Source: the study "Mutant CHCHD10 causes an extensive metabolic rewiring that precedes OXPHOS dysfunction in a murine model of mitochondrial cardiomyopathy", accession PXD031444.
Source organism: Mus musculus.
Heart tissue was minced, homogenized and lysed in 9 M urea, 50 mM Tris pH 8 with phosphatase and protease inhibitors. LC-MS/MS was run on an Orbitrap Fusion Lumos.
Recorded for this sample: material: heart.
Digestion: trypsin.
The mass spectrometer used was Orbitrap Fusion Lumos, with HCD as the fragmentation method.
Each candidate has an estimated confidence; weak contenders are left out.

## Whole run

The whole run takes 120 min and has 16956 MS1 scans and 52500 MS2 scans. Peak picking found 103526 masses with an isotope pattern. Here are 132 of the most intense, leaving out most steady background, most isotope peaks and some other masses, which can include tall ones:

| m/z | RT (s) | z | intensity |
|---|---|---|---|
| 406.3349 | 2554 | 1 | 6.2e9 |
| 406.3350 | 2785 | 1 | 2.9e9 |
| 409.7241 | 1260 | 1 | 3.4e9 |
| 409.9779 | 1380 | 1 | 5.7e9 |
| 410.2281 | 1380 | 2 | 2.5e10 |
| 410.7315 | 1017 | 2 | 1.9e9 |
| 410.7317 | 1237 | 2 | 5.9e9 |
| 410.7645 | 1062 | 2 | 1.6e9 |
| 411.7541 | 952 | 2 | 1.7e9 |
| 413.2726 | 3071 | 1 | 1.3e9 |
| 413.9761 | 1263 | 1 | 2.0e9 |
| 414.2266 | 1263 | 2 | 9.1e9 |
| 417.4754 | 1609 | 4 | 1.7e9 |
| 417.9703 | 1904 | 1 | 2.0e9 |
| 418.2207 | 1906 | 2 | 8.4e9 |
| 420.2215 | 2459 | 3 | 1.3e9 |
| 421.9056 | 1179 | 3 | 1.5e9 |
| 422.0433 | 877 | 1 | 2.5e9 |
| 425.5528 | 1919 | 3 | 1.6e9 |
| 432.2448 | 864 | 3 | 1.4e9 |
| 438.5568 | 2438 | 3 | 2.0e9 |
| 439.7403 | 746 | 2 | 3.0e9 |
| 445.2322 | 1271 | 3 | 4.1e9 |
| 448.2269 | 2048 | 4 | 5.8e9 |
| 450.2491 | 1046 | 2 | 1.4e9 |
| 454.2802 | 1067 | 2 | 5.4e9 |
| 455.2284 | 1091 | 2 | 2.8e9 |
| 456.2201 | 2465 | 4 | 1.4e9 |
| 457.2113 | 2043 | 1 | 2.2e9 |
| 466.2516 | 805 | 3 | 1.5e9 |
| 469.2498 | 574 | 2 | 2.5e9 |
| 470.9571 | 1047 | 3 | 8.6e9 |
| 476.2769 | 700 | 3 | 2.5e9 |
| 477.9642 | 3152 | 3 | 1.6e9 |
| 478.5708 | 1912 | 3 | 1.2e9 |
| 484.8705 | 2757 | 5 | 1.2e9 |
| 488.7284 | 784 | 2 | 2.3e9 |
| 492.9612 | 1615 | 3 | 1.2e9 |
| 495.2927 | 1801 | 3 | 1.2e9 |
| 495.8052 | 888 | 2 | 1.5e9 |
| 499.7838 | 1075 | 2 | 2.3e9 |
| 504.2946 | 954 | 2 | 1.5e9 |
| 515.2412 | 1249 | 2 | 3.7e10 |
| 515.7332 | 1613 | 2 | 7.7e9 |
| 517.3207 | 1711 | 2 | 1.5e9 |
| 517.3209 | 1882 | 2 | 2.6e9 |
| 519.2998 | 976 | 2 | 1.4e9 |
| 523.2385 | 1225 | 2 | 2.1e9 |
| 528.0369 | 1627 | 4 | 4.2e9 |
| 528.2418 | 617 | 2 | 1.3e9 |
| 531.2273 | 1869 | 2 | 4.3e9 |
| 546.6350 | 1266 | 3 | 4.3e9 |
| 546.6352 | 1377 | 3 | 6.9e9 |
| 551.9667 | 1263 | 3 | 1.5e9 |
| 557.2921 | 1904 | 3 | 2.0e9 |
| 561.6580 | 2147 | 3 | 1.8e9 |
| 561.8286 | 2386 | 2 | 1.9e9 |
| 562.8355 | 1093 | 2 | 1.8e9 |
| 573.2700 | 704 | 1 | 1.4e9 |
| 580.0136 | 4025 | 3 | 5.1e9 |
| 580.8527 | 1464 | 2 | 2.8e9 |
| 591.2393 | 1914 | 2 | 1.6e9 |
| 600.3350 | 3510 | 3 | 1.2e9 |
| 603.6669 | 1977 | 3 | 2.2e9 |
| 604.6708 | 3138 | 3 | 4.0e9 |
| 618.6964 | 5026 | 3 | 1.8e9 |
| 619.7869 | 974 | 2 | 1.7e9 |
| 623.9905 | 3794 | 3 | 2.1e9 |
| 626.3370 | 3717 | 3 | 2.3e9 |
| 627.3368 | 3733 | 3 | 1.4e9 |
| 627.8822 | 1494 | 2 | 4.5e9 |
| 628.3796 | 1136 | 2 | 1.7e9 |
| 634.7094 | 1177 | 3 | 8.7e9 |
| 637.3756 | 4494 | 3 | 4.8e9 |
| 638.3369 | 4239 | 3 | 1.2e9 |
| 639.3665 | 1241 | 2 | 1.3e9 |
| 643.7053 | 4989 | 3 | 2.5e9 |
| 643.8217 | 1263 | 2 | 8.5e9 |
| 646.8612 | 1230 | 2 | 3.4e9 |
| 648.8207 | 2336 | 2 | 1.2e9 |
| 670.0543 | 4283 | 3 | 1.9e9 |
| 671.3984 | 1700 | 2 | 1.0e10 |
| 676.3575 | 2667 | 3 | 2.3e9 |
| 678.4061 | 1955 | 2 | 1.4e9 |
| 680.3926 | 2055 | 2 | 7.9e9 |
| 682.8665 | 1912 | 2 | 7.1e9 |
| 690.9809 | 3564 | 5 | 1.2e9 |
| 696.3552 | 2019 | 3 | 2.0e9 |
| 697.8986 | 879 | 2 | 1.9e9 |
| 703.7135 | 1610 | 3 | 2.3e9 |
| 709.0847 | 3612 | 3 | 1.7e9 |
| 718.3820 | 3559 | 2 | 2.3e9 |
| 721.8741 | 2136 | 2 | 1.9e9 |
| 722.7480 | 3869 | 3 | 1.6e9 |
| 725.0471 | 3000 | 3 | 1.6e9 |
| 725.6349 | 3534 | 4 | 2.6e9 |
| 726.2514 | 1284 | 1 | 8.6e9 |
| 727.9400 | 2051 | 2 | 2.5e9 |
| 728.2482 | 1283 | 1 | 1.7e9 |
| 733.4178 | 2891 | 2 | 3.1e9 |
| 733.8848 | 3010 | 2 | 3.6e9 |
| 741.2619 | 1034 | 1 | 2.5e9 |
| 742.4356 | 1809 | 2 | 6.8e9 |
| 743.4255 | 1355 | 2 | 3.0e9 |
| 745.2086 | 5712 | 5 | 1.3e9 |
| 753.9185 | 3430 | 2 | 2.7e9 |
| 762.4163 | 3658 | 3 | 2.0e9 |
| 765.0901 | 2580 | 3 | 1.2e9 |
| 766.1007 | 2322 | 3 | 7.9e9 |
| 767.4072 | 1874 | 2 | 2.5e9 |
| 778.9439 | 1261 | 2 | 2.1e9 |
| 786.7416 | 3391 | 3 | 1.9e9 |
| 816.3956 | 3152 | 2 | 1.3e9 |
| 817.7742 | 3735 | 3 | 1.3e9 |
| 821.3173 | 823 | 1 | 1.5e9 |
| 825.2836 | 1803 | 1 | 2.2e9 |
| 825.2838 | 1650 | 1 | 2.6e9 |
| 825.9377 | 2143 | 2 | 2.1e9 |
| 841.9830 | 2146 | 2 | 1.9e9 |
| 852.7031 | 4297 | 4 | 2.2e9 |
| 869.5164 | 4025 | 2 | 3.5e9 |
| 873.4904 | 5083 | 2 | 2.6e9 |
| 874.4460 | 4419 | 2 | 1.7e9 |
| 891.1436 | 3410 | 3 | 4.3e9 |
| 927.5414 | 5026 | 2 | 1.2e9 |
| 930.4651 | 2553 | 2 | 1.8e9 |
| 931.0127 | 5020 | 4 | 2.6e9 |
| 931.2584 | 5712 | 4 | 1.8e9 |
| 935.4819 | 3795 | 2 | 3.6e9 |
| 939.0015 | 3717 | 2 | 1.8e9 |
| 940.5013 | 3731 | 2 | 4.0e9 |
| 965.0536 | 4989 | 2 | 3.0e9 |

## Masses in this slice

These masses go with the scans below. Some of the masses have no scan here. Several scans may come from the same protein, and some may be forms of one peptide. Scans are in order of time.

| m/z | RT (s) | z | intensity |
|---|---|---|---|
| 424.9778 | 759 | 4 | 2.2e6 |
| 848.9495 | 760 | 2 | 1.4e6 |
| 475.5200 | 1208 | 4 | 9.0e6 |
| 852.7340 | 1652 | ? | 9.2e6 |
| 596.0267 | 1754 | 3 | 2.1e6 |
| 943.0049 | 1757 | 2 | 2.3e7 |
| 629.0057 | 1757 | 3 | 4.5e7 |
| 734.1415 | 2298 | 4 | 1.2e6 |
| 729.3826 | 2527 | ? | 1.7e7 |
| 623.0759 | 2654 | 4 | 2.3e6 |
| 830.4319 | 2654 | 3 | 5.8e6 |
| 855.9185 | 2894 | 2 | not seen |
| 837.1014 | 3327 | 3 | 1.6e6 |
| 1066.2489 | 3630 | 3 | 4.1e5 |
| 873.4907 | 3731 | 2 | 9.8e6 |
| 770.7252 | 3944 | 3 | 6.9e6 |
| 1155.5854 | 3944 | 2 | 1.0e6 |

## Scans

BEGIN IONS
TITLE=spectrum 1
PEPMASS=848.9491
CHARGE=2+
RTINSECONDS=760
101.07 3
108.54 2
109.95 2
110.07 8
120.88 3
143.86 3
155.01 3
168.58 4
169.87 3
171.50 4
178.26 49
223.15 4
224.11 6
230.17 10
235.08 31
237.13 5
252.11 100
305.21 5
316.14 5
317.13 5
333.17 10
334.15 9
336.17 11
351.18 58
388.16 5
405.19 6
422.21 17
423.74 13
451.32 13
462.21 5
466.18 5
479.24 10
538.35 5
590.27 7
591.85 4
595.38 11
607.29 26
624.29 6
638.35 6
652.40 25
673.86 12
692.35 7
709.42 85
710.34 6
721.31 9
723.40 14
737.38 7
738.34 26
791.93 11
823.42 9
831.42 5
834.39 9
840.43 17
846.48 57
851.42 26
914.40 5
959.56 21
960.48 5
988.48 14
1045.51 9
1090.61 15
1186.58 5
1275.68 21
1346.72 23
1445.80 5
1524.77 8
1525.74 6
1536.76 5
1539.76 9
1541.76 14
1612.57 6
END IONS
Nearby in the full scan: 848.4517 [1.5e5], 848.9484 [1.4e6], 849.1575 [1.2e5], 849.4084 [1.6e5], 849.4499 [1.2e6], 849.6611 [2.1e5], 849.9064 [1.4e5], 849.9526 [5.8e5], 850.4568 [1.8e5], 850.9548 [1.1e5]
Peaks accounted for:
ion	m/z
y1	451.32
y2	538.35
y3	595.38
y4	652.40
y5	709.42
y6	846.48
y7	959.56
y8	1090.61
y10	1275.68
y10^2+	638.35
y11	1346.72
y11^2+	673.86
y12	1445.80
y12^2+	723.40
y13^2+	791.93
b2	252.11
b3	351.18
b4	422.21
b5	479.24
b6	607.29
b7	738.34
b8	851.42
b9	988.48
b10	1045.51
b2-NH3	235.08
b3-H2O	333.17
b3-NH3	334.15
b4-NH3	405.19
b5-NH3	462.21
b6-NH3	590.27
b7-NH3	721.31
b8-NH3	834.39
a2	224.11
a7	710.34
a8	823.42
a9	960.48
precursor-NH3^2+	840.43
int. HV	237.13
int. GQM	317.13
int. AGQM	388.16
Q immonium	101.07
H immonium	110.07
cleaved tag	305.21
Matches:
* NHVAGQMLHGGGSK(tmtpro) (very high)

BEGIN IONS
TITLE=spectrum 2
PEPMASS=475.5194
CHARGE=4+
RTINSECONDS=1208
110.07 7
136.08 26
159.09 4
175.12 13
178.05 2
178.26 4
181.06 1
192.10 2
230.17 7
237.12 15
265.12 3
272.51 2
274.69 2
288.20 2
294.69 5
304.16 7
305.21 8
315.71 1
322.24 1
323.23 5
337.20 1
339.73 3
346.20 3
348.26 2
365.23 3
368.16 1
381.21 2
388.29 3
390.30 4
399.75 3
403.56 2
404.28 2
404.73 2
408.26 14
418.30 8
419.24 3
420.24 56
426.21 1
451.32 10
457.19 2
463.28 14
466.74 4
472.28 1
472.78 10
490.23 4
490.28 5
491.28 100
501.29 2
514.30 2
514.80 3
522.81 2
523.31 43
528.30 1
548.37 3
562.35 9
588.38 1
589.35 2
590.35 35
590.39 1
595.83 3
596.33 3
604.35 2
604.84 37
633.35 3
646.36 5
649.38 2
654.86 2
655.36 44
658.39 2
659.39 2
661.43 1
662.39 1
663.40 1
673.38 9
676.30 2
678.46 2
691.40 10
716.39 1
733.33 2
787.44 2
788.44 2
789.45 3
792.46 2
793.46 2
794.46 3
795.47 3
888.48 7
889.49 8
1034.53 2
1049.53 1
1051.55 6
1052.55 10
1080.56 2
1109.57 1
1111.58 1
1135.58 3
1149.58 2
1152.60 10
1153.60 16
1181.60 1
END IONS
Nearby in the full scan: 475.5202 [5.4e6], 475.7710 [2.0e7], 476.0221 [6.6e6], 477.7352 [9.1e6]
Peaks accounted for:
ion	m/z
y1	175.12
y3	678.46
y3^2+	339.73
y4^2+	408.26
y4^3+	272.51
y5^2+	472.78
y6^2+	523.31
y7^2+	604.84
y7^3+	403.56
y8^2+	655.36
b1	420.24
b2	491.28
b3	590.35
b4	691.40
y2-NH3	590.39
y3-NH3	661.43
y4-NH3^2+	399.75
y6-H2O^2+	514.30
y6-NH3^2+	514.80
y7-H2O^2+	595.83
y7-NH3^2+	596.33
y8-H2O^2+	646.36
b4-H2O	673.38
a2	463.28
a3	562.35
a4	663.40
int. TY-CO	237.12
int. TY	265.12
int. TEH	368.16
H immonium	110.07
Y immonium	136.08
cleaved tag	305.21
Matches:
* (tmtpro)-DAVTYTEHAK(tmtpro)R (very high)

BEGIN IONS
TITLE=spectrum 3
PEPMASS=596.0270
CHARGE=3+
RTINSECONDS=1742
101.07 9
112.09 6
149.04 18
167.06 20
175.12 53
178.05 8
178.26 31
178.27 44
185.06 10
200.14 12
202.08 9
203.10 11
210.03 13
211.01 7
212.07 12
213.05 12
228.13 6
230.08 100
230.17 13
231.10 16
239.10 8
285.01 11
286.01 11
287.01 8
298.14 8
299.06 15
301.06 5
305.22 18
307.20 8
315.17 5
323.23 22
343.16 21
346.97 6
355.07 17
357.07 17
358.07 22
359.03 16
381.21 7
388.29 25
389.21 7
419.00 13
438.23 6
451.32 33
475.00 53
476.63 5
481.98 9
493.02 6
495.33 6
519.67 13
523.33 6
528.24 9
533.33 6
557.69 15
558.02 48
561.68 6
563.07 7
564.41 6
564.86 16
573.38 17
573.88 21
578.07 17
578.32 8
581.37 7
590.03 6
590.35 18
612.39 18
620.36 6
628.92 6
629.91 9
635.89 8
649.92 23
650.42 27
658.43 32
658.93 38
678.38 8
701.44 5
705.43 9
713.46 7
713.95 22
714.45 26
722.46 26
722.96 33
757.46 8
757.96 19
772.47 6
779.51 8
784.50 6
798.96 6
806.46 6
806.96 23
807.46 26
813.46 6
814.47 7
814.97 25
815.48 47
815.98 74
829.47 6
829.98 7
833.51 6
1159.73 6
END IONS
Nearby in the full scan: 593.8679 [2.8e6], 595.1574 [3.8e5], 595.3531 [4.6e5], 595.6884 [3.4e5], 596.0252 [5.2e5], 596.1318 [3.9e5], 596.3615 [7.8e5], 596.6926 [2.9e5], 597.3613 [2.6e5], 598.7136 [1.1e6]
Peaks accounted for:
ion	m/z
y1	175.12
y5	612.39
y7^2+	573.38
y8^2+	629.91
y9^2+	658.43
y10^2+	722.46
y10^3+	481.98
y11^3+	519.67
y12^3+	557.69
b2	230.08
b3	343.16
b5	528.24
y7-NH3^2+	564.86
y9-NH3^2+	649.92
y10-H2O^2+	713.46
y10-NH3^2+	713.95
b2-H2O	212.07
b2-NH3	213.05
a2	202.08
a3	315.17
precursor-H2O^3+	590.03
precursor-NH3^3+	590.35
Q immonium	101.07
R-NH3 immonium	112.09
cleaved tag	305.22
y7^2+ M+1	573.88
y9-NH3^2+ M+1	650.42
y9^2+ M+1	658.93
y10-NH3^2+ M+1	714.45
y10^2+ M+1	722.96
Matches:
* DNIQGITK(tmtpro)PAIRR (very high)

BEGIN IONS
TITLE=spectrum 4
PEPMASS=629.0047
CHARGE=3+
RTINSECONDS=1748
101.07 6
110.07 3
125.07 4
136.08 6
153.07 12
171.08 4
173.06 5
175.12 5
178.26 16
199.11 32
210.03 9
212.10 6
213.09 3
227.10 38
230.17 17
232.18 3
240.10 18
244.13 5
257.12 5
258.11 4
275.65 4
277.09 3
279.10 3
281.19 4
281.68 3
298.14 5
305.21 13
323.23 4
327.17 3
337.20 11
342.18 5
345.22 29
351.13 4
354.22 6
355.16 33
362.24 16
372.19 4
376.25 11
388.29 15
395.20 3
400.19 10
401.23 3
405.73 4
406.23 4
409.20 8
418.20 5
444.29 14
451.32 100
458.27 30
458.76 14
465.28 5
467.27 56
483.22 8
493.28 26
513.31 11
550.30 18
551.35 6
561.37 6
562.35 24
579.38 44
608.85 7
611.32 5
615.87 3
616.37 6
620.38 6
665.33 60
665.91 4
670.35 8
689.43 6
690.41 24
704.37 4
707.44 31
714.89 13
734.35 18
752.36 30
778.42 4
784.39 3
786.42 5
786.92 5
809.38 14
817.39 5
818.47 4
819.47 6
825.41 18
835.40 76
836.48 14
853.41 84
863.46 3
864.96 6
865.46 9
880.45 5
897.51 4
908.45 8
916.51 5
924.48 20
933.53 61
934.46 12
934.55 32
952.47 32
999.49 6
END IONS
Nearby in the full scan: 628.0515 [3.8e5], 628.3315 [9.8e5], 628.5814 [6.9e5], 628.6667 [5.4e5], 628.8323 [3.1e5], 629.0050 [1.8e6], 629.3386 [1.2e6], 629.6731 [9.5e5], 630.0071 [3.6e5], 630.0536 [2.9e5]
Peaks accounted for:
ion	m/z
y1	451.32
y2	579.38
y3	707.44
y3^2+	354.22
y4	836.48
y5	933.53
y5^2+	467.27
b1	362.24
b2	493.28
b3	550.30
b4	665.33
b5	752.36
b6	853.41
b7	952.47
y2-H2O	561.37
y2-NH3	562.35
y2-NH3^2+	281.68
y3-H2O	689.43
y3-NH3	690.41
y4-H2O	818.47
y5-NH3	916.51
y5-NH3^2+	458.76
b5-H2O	734.35
b6-H2O	835.40
b7-H2O	934.46
a2	465.28
a6	825.41
a7	924.48
int. GD	173.06
int. PE-CO	199.11
int. PE	227.10
int. EQ-H2O	240.10
int. QQ	257.12
int. EQ	258.11
int. PEQ	355.16
int. PEQQ	483.22
Q immonium	101.07
cleaved tag	305.21
Matches:
* (tmtpro)-GMGDSTVPEQQK(tmtpro) (very high)

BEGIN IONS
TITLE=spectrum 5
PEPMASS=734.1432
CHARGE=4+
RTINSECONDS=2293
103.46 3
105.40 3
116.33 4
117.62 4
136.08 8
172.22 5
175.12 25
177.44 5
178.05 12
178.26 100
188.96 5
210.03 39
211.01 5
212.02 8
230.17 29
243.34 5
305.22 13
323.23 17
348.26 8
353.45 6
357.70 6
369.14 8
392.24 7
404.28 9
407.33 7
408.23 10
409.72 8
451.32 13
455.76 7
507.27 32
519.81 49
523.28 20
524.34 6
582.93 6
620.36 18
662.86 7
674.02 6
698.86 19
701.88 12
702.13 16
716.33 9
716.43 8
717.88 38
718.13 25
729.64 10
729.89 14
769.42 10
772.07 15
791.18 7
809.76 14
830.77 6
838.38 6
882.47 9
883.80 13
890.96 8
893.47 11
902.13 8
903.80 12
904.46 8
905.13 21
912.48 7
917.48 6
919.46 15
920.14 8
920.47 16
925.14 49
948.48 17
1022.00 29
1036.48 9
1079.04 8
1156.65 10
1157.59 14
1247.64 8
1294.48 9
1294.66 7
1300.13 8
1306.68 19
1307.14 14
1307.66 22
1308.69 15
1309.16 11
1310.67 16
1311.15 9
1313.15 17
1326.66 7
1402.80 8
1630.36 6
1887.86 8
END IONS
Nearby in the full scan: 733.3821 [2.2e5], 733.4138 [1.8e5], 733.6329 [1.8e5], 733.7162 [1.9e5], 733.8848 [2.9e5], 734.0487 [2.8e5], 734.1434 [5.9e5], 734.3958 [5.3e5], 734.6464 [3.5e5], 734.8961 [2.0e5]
Peaks accounted for:
ion	m/z
y1	175.12
y6^2+	519.81
y9^2+	698.86
y15^2+	1157.59
y15^3+	772.07
y16^3+	809.76
b1	392.24
b2	507.27
b3	620.36
b9^2+	769.42
b11^2+	890.96
b12^2+	948.48
b17^3+	920.47
precursor-H2O^4+	729.64
precursor-NH3^4+	729.89
cleaved tag	305.22
Matches:
* (tmtpro)-SDLPGSEK(tmtpro)DNEDGSTWK(tmtpro)R (high)

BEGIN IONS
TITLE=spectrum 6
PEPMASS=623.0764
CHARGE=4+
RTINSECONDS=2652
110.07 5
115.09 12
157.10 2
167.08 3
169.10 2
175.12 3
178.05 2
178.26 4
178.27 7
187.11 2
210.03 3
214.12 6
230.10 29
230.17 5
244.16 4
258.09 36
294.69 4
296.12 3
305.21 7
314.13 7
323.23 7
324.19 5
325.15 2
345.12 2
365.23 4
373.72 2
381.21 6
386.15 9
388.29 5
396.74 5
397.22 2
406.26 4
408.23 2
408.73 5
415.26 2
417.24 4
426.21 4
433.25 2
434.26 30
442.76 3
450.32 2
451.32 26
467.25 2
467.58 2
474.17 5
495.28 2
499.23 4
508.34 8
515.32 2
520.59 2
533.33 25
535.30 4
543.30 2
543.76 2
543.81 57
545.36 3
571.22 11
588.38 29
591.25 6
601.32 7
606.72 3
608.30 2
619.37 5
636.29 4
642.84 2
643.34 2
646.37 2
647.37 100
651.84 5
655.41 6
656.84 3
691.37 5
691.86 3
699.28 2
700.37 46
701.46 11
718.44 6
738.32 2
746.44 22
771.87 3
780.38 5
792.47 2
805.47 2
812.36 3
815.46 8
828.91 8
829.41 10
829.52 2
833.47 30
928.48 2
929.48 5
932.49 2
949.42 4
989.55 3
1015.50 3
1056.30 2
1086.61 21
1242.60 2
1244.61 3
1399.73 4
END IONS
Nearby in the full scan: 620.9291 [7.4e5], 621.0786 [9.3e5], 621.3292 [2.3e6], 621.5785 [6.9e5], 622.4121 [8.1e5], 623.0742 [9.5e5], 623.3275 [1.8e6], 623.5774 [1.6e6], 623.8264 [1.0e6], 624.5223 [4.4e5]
Peaks accounted for:
ion	m/z
y1	451.32
y2	588.38
y2^2+	294.69
y3	701.46
y4	829.52
y4^2+	415.26
y5	989.55
y5^2+	495.28
y6	1086.61
y6^2+	543.81
y7^2+	601.32
y8^2+	651.84
y9	1399.73
y9^2+	700.37
y9^3+	467.25
y10^2+	780.38
y10^3+	520.59
y11^2+	828.91
b1	434.26
b2	533.33
b3	647.37
b4	746.44
b5	833.47
y6-NH3^2+	535.30
y8-H2O^2+	642.84
y9-H2O^2+	691.37
y9-NH3^2+	691.86
y10-NH3^2+	771.87
b2-H2O	515.32
b5-H2O	815.46
a1	406.26
a3	619.37
a4	718.44
a5	805.47
int. VS-H2O	169.10
int. VS	187.11
int. VN	214.12
int. PC(cam)-CO	230.10
int. PC(cam)	258.09
int. PTD-H2O	296.12
int. PTD	314.13
int. SPC(cam)	345.12
int. PC(cam)Q	386.15
int. C(cam)PTD	474.17
int. PC(cam)QL	499.23
int. PC(cam)PTD	571.22
int. PC(cam)QLH	636.29
int. PTDPC(cam)Q	699.28
H immonium	110.07
cleaved tag	305.21
y9^3+ M+1	467.58
y8-H2O^2+ M+1	643.34
y11^2+ M+1	829.41
Matches:
* (tmtpro)-EVNVSPC(cam)PTDPC(cam)QLHK(tmtpro) (very high)

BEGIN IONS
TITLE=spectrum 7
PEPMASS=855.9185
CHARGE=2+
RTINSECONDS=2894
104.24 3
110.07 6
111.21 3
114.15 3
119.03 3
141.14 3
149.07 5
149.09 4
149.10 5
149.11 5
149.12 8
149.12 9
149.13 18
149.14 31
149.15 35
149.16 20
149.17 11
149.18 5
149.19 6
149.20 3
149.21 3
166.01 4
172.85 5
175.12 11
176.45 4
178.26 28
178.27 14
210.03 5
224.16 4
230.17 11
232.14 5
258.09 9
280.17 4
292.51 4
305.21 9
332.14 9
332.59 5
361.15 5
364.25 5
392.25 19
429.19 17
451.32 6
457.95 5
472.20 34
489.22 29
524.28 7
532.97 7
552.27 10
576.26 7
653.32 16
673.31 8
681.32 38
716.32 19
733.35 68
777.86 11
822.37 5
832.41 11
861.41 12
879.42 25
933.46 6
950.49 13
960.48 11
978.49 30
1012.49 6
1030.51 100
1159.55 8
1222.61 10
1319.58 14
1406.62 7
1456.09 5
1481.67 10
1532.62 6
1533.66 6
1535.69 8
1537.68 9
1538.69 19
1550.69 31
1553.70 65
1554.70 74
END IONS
Peaks accounted for:
ion	m/z
y1	175.12
y2	232.14
y4	489.22
y6	733.35
y7	832.41
y8	933.46
y9	1030.51
y10	1159.55
y11	1319.58
b1	392.25
b2	552.27
b3	681.32
b5	879.42
b6	978.49
b8	1222.61
y4-NH3	472.20
y6-NH3	716.32
b5-H2O	861.41
b6-H2O	960.48
a1	364.25
a2	524.28
a3	653.32
a6	950.49
int. PC(cam)	258.09
cleaved tag	305.21
Matches:
* (tmtpro)-SC(cam)EPTVPFPC(cam)GR (very high)

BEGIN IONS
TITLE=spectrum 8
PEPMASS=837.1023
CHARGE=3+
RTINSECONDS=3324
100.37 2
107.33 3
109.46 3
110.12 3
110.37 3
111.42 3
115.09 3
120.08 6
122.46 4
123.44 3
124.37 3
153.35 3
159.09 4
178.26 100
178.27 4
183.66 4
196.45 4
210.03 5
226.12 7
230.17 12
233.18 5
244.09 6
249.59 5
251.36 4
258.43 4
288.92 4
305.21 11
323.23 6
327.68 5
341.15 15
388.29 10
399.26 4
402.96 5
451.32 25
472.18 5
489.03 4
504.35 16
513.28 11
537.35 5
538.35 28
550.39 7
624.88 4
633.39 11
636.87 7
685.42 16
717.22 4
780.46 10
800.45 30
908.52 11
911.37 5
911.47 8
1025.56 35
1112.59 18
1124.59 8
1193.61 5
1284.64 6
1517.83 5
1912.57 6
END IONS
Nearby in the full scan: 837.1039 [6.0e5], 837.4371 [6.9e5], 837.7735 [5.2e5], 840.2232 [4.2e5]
Peaks accounted for:
ion	m/z
y1	451.32
y2	538.35
y3	685.42
y4	800.45
y6	1025.56
y6^2+	513.28
y7	1112.59
b2	504.35
b3	633.39
b4	780.46
b6	908.52
b8	1124.59
y5-NH3	911.47
int. PQ	226.12
int. QD	244.09
int. PQD	341.15
F immonium	120.08
cleaved tag	305.21
Matches:
* AK(tmtpro)EFGASEC(cam)ISPQDFSK(tmtpro) (very high)

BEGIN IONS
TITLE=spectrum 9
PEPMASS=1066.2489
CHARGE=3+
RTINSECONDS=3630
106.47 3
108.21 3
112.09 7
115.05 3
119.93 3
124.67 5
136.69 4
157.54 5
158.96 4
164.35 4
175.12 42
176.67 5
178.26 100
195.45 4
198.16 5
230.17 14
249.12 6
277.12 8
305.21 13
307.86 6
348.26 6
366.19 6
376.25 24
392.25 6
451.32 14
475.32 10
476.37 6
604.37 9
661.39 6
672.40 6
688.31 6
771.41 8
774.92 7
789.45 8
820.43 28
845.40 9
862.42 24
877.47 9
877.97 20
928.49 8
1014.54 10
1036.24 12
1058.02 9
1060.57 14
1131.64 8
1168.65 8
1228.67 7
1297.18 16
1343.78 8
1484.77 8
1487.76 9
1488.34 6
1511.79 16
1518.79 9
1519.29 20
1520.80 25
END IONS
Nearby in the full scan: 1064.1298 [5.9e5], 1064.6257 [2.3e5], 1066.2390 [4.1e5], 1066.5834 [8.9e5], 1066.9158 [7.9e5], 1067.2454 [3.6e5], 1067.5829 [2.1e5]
Peaks accounted for:
ion	m/z
y1	175.12
y6	862.42
y10^2+	820.43
b1	376.25
b2	475.32
b3	604.37
b4	661.39
b5	789.45
b8	1131.64
b10	1343.78
b18^2+	1297.18
b21^2+	1511.79
y6-NH3	845.40
a1	348.26
precursor-NH3^3+	1060.57
R-NH3 immonium	112.09
cleaved tag	305.21
Matches:
* (tmtpro)-AVEGQTQLLVVDK(tmtpro)ETDEELC(cam)RR (very high)

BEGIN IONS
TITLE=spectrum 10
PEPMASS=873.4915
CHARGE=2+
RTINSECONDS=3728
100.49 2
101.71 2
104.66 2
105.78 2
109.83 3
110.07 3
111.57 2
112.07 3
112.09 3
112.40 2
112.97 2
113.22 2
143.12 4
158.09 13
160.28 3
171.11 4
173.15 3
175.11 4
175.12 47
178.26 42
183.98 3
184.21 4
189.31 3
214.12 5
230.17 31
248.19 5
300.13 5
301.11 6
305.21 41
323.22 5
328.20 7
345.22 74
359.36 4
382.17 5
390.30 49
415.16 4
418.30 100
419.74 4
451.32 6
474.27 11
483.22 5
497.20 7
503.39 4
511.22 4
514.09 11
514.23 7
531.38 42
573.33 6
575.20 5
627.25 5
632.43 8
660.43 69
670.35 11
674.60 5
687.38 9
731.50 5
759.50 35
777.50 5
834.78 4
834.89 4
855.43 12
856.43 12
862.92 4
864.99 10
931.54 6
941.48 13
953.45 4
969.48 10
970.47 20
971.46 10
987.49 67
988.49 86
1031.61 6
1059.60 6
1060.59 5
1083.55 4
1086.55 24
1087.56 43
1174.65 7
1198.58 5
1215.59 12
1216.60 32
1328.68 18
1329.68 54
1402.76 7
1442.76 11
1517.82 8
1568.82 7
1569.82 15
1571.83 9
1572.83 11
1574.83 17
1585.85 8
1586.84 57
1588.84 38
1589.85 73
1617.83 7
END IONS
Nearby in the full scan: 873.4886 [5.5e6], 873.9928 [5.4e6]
Peaks accounted for:
ion	m/z
y1	175.12
y3	345.22
y4	474.27
y5	573.33
y6	687.38
y9	987.49
y10	1086.55
y11	1215.59
y12	1328.68
b1	418.30
b2	531.38
b3	660.43
b4	759.50
b6	931.54
b7	1059.60
y1-NH3	158.09
y3-NH3	328.20
y6-NH3	670.35
y8-NH3	855.43
y9-H2O	969.48
y11-NH3	1198.58
a1	390.30
a2	503.39
a3	632.43
a4	731.50
a7	1031.61
precursor-NH3^2+	864.99
int. GL-CO	143.12
int. GL	171.11
int. NV	214.12
int. GQN	300.13
int. N(deam)GQ	301.11
int. N(deam)GQN	415.16
R-NH3 immonium	112.09
cleaved tag	305.21
y8-NH3 M+1	856.43
Matches:
* (tmtpro)-LIEVN(deam)GQNVEGLR (high)

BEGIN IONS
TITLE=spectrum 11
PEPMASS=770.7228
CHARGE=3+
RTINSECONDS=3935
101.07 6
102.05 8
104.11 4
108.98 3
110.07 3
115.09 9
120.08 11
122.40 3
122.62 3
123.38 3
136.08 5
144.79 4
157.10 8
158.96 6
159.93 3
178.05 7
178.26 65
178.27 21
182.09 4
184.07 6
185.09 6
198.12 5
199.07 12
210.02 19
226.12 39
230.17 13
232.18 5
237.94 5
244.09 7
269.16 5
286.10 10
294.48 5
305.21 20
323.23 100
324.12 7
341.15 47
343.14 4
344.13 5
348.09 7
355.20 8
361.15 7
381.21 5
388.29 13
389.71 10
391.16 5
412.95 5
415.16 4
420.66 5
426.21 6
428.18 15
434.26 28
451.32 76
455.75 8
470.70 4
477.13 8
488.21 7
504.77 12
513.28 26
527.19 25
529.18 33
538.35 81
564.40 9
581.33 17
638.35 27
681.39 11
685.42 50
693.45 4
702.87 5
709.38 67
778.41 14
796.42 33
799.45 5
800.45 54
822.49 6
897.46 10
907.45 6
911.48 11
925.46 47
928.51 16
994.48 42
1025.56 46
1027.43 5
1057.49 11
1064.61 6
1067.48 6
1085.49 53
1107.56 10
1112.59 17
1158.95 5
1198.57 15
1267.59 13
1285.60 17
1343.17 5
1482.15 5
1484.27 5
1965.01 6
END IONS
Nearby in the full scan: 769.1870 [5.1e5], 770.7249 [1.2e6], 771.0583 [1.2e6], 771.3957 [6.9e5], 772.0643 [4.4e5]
Relative to scan 8, the neutral mass is about 199.14 Da lighter. The peaks in common include scan 8's y1, y2, y3, y4, y6, y6^2+ and y7. Moved by the same mass: scan 8's b3 to 434.26 (b1 here), b4 to 581.33 (b2 here), b6 to 709.38 (b4 here), b8 to 925.46 (b6 here).
Peaks accounted for:
ion	m/z
y1	451.32
y2	538.35
y3	685.42
y4	800.45
y5	928.51
y6	1025.56
y6^2+	513.28
y7	1112.59
b1	434.26
b2	581.33
b3	638.35
b4	709.38
b5	796.42
b6	925.46
b7	1085.49
b8	1198.57
b9	1285.60
y5-NH3	911.48
y5-H2O^2+	455.75
y6-NH3^2+	504.77
b5-H2O	778.41
b6-H2O	907.45
b7-H2O	1067.48
b9-H2O	1267.59
a4	681.39
a6	897.46
a7	1057.49
int. SP-CO	157.10
int. SP	185.09
int. PQ-CO	198.12
int. PQ	226.12
int. QD	244.09
int. PQD	341.15
int. C(cam)IS-H2O	343.14
int. C(cam)IS	361.15
int. QDF	391.16
int. SPQD	428.18
int. PQDF	488.21
Q immonium	101.07
E immonium	102.05
F immonium	120.08
cleaved tag	305.21
Matches:
* (tmtpro)-EFGASEC(cam)ISPQDFSK(tmtpro) (very high)

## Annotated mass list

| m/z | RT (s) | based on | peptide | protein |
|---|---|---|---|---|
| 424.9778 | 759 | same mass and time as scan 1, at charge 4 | NHVAGQMLHGGGSK(tmtpro) | Crat |
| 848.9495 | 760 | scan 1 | NHVAGQMLHGGGSK(tmtpro) | Crat |
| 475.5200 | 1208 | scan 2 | (tmtpro)-DAVTYTEHAK(tmtpro)R | H4c1 |
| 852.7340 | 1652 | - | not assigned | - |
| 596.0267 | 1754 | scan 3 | DNIQGITK(tmtpro)PAIRR | H4c1 |
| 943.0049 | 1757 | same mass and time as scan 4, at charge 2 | (tmtpro)-GMGDSTVPEQQK(tmtpro) | Crat |
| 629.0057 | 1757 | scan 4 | (tmtpro)-GMGDSTVPEQQK(tmtpro) | Crat |
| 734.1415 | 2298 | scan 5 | (tmtpro)-SDLPGSEK(tmtpro)DNEDGSTWK(tmtpro)R | Nherf2 |
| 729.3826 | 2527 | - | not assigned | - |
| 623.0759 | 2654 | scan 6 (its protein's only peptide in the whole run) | (tmtpro)-EVNVSPC(cam)PTDPC(cam)QLHK(tmtpro) | Npc2 (rests on one peptide) |
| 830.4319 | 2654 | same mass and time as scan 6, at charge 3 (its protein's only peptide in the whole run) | (tmtpro)-EVNVSPC(cam)PTDPC(cam)QLHK(tmtpro) | Npc2 (rests on one peptide) |
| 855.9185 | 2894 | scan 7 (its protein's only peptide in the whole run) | (tmtpro)-SC(cam)EPTVPFPC(cam)GR | F9 (rests on one peptide) |
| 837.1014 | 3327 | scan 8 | AK(tmtpro)EFGASEC(cam)ISPQDFSK(tmtpro) | Adh5 |
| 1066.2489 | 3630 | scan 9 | (tmtpro)-AVEGQTQLLVVDK(tmtpro)ETDEELC(cam)RR | Nherf2 |
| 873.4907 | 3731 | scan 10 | (tmtpro)-LIEVN(deam)GQNVEGLR | Nherf2 |
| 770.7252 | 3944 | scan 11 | (tmtpro)-EFGASEC(cam)ISPQDFSK(tmtpro) | Adh5 |
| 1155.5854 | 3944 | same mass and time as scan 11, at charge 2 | (tmtpro)-EFGASEC(cam)ISPQDFSK(tmtpro) | Adh5 |

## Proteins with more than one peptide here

- Scans 1 and 4: 2 peptides of Carnitine O-acetyltransferase (Crat, P47934). These scans cover residues 302-315 and 481-492 of its 626 residues.
- Scans 2 and 3: 2 peptides of Histone H4 (H4c1, P62806). These scans cover residues 25-37 and 69-79 of its 103 residues.
- Scans 5, 9 and 10: 3 peptides of Na(+)/H(+) exchange regulatory cofactor NHE-RF2 (Nherf2, Q9JHL1). These scans cover residues 78-99, 196-208 and 275-292 of its 337 residues.
- Scans 8 and 11: 2 peptides of Alcohol dehydrogenase class-3 (Adh5, P28474). These scans cover residues 232-248 of its 374 residues.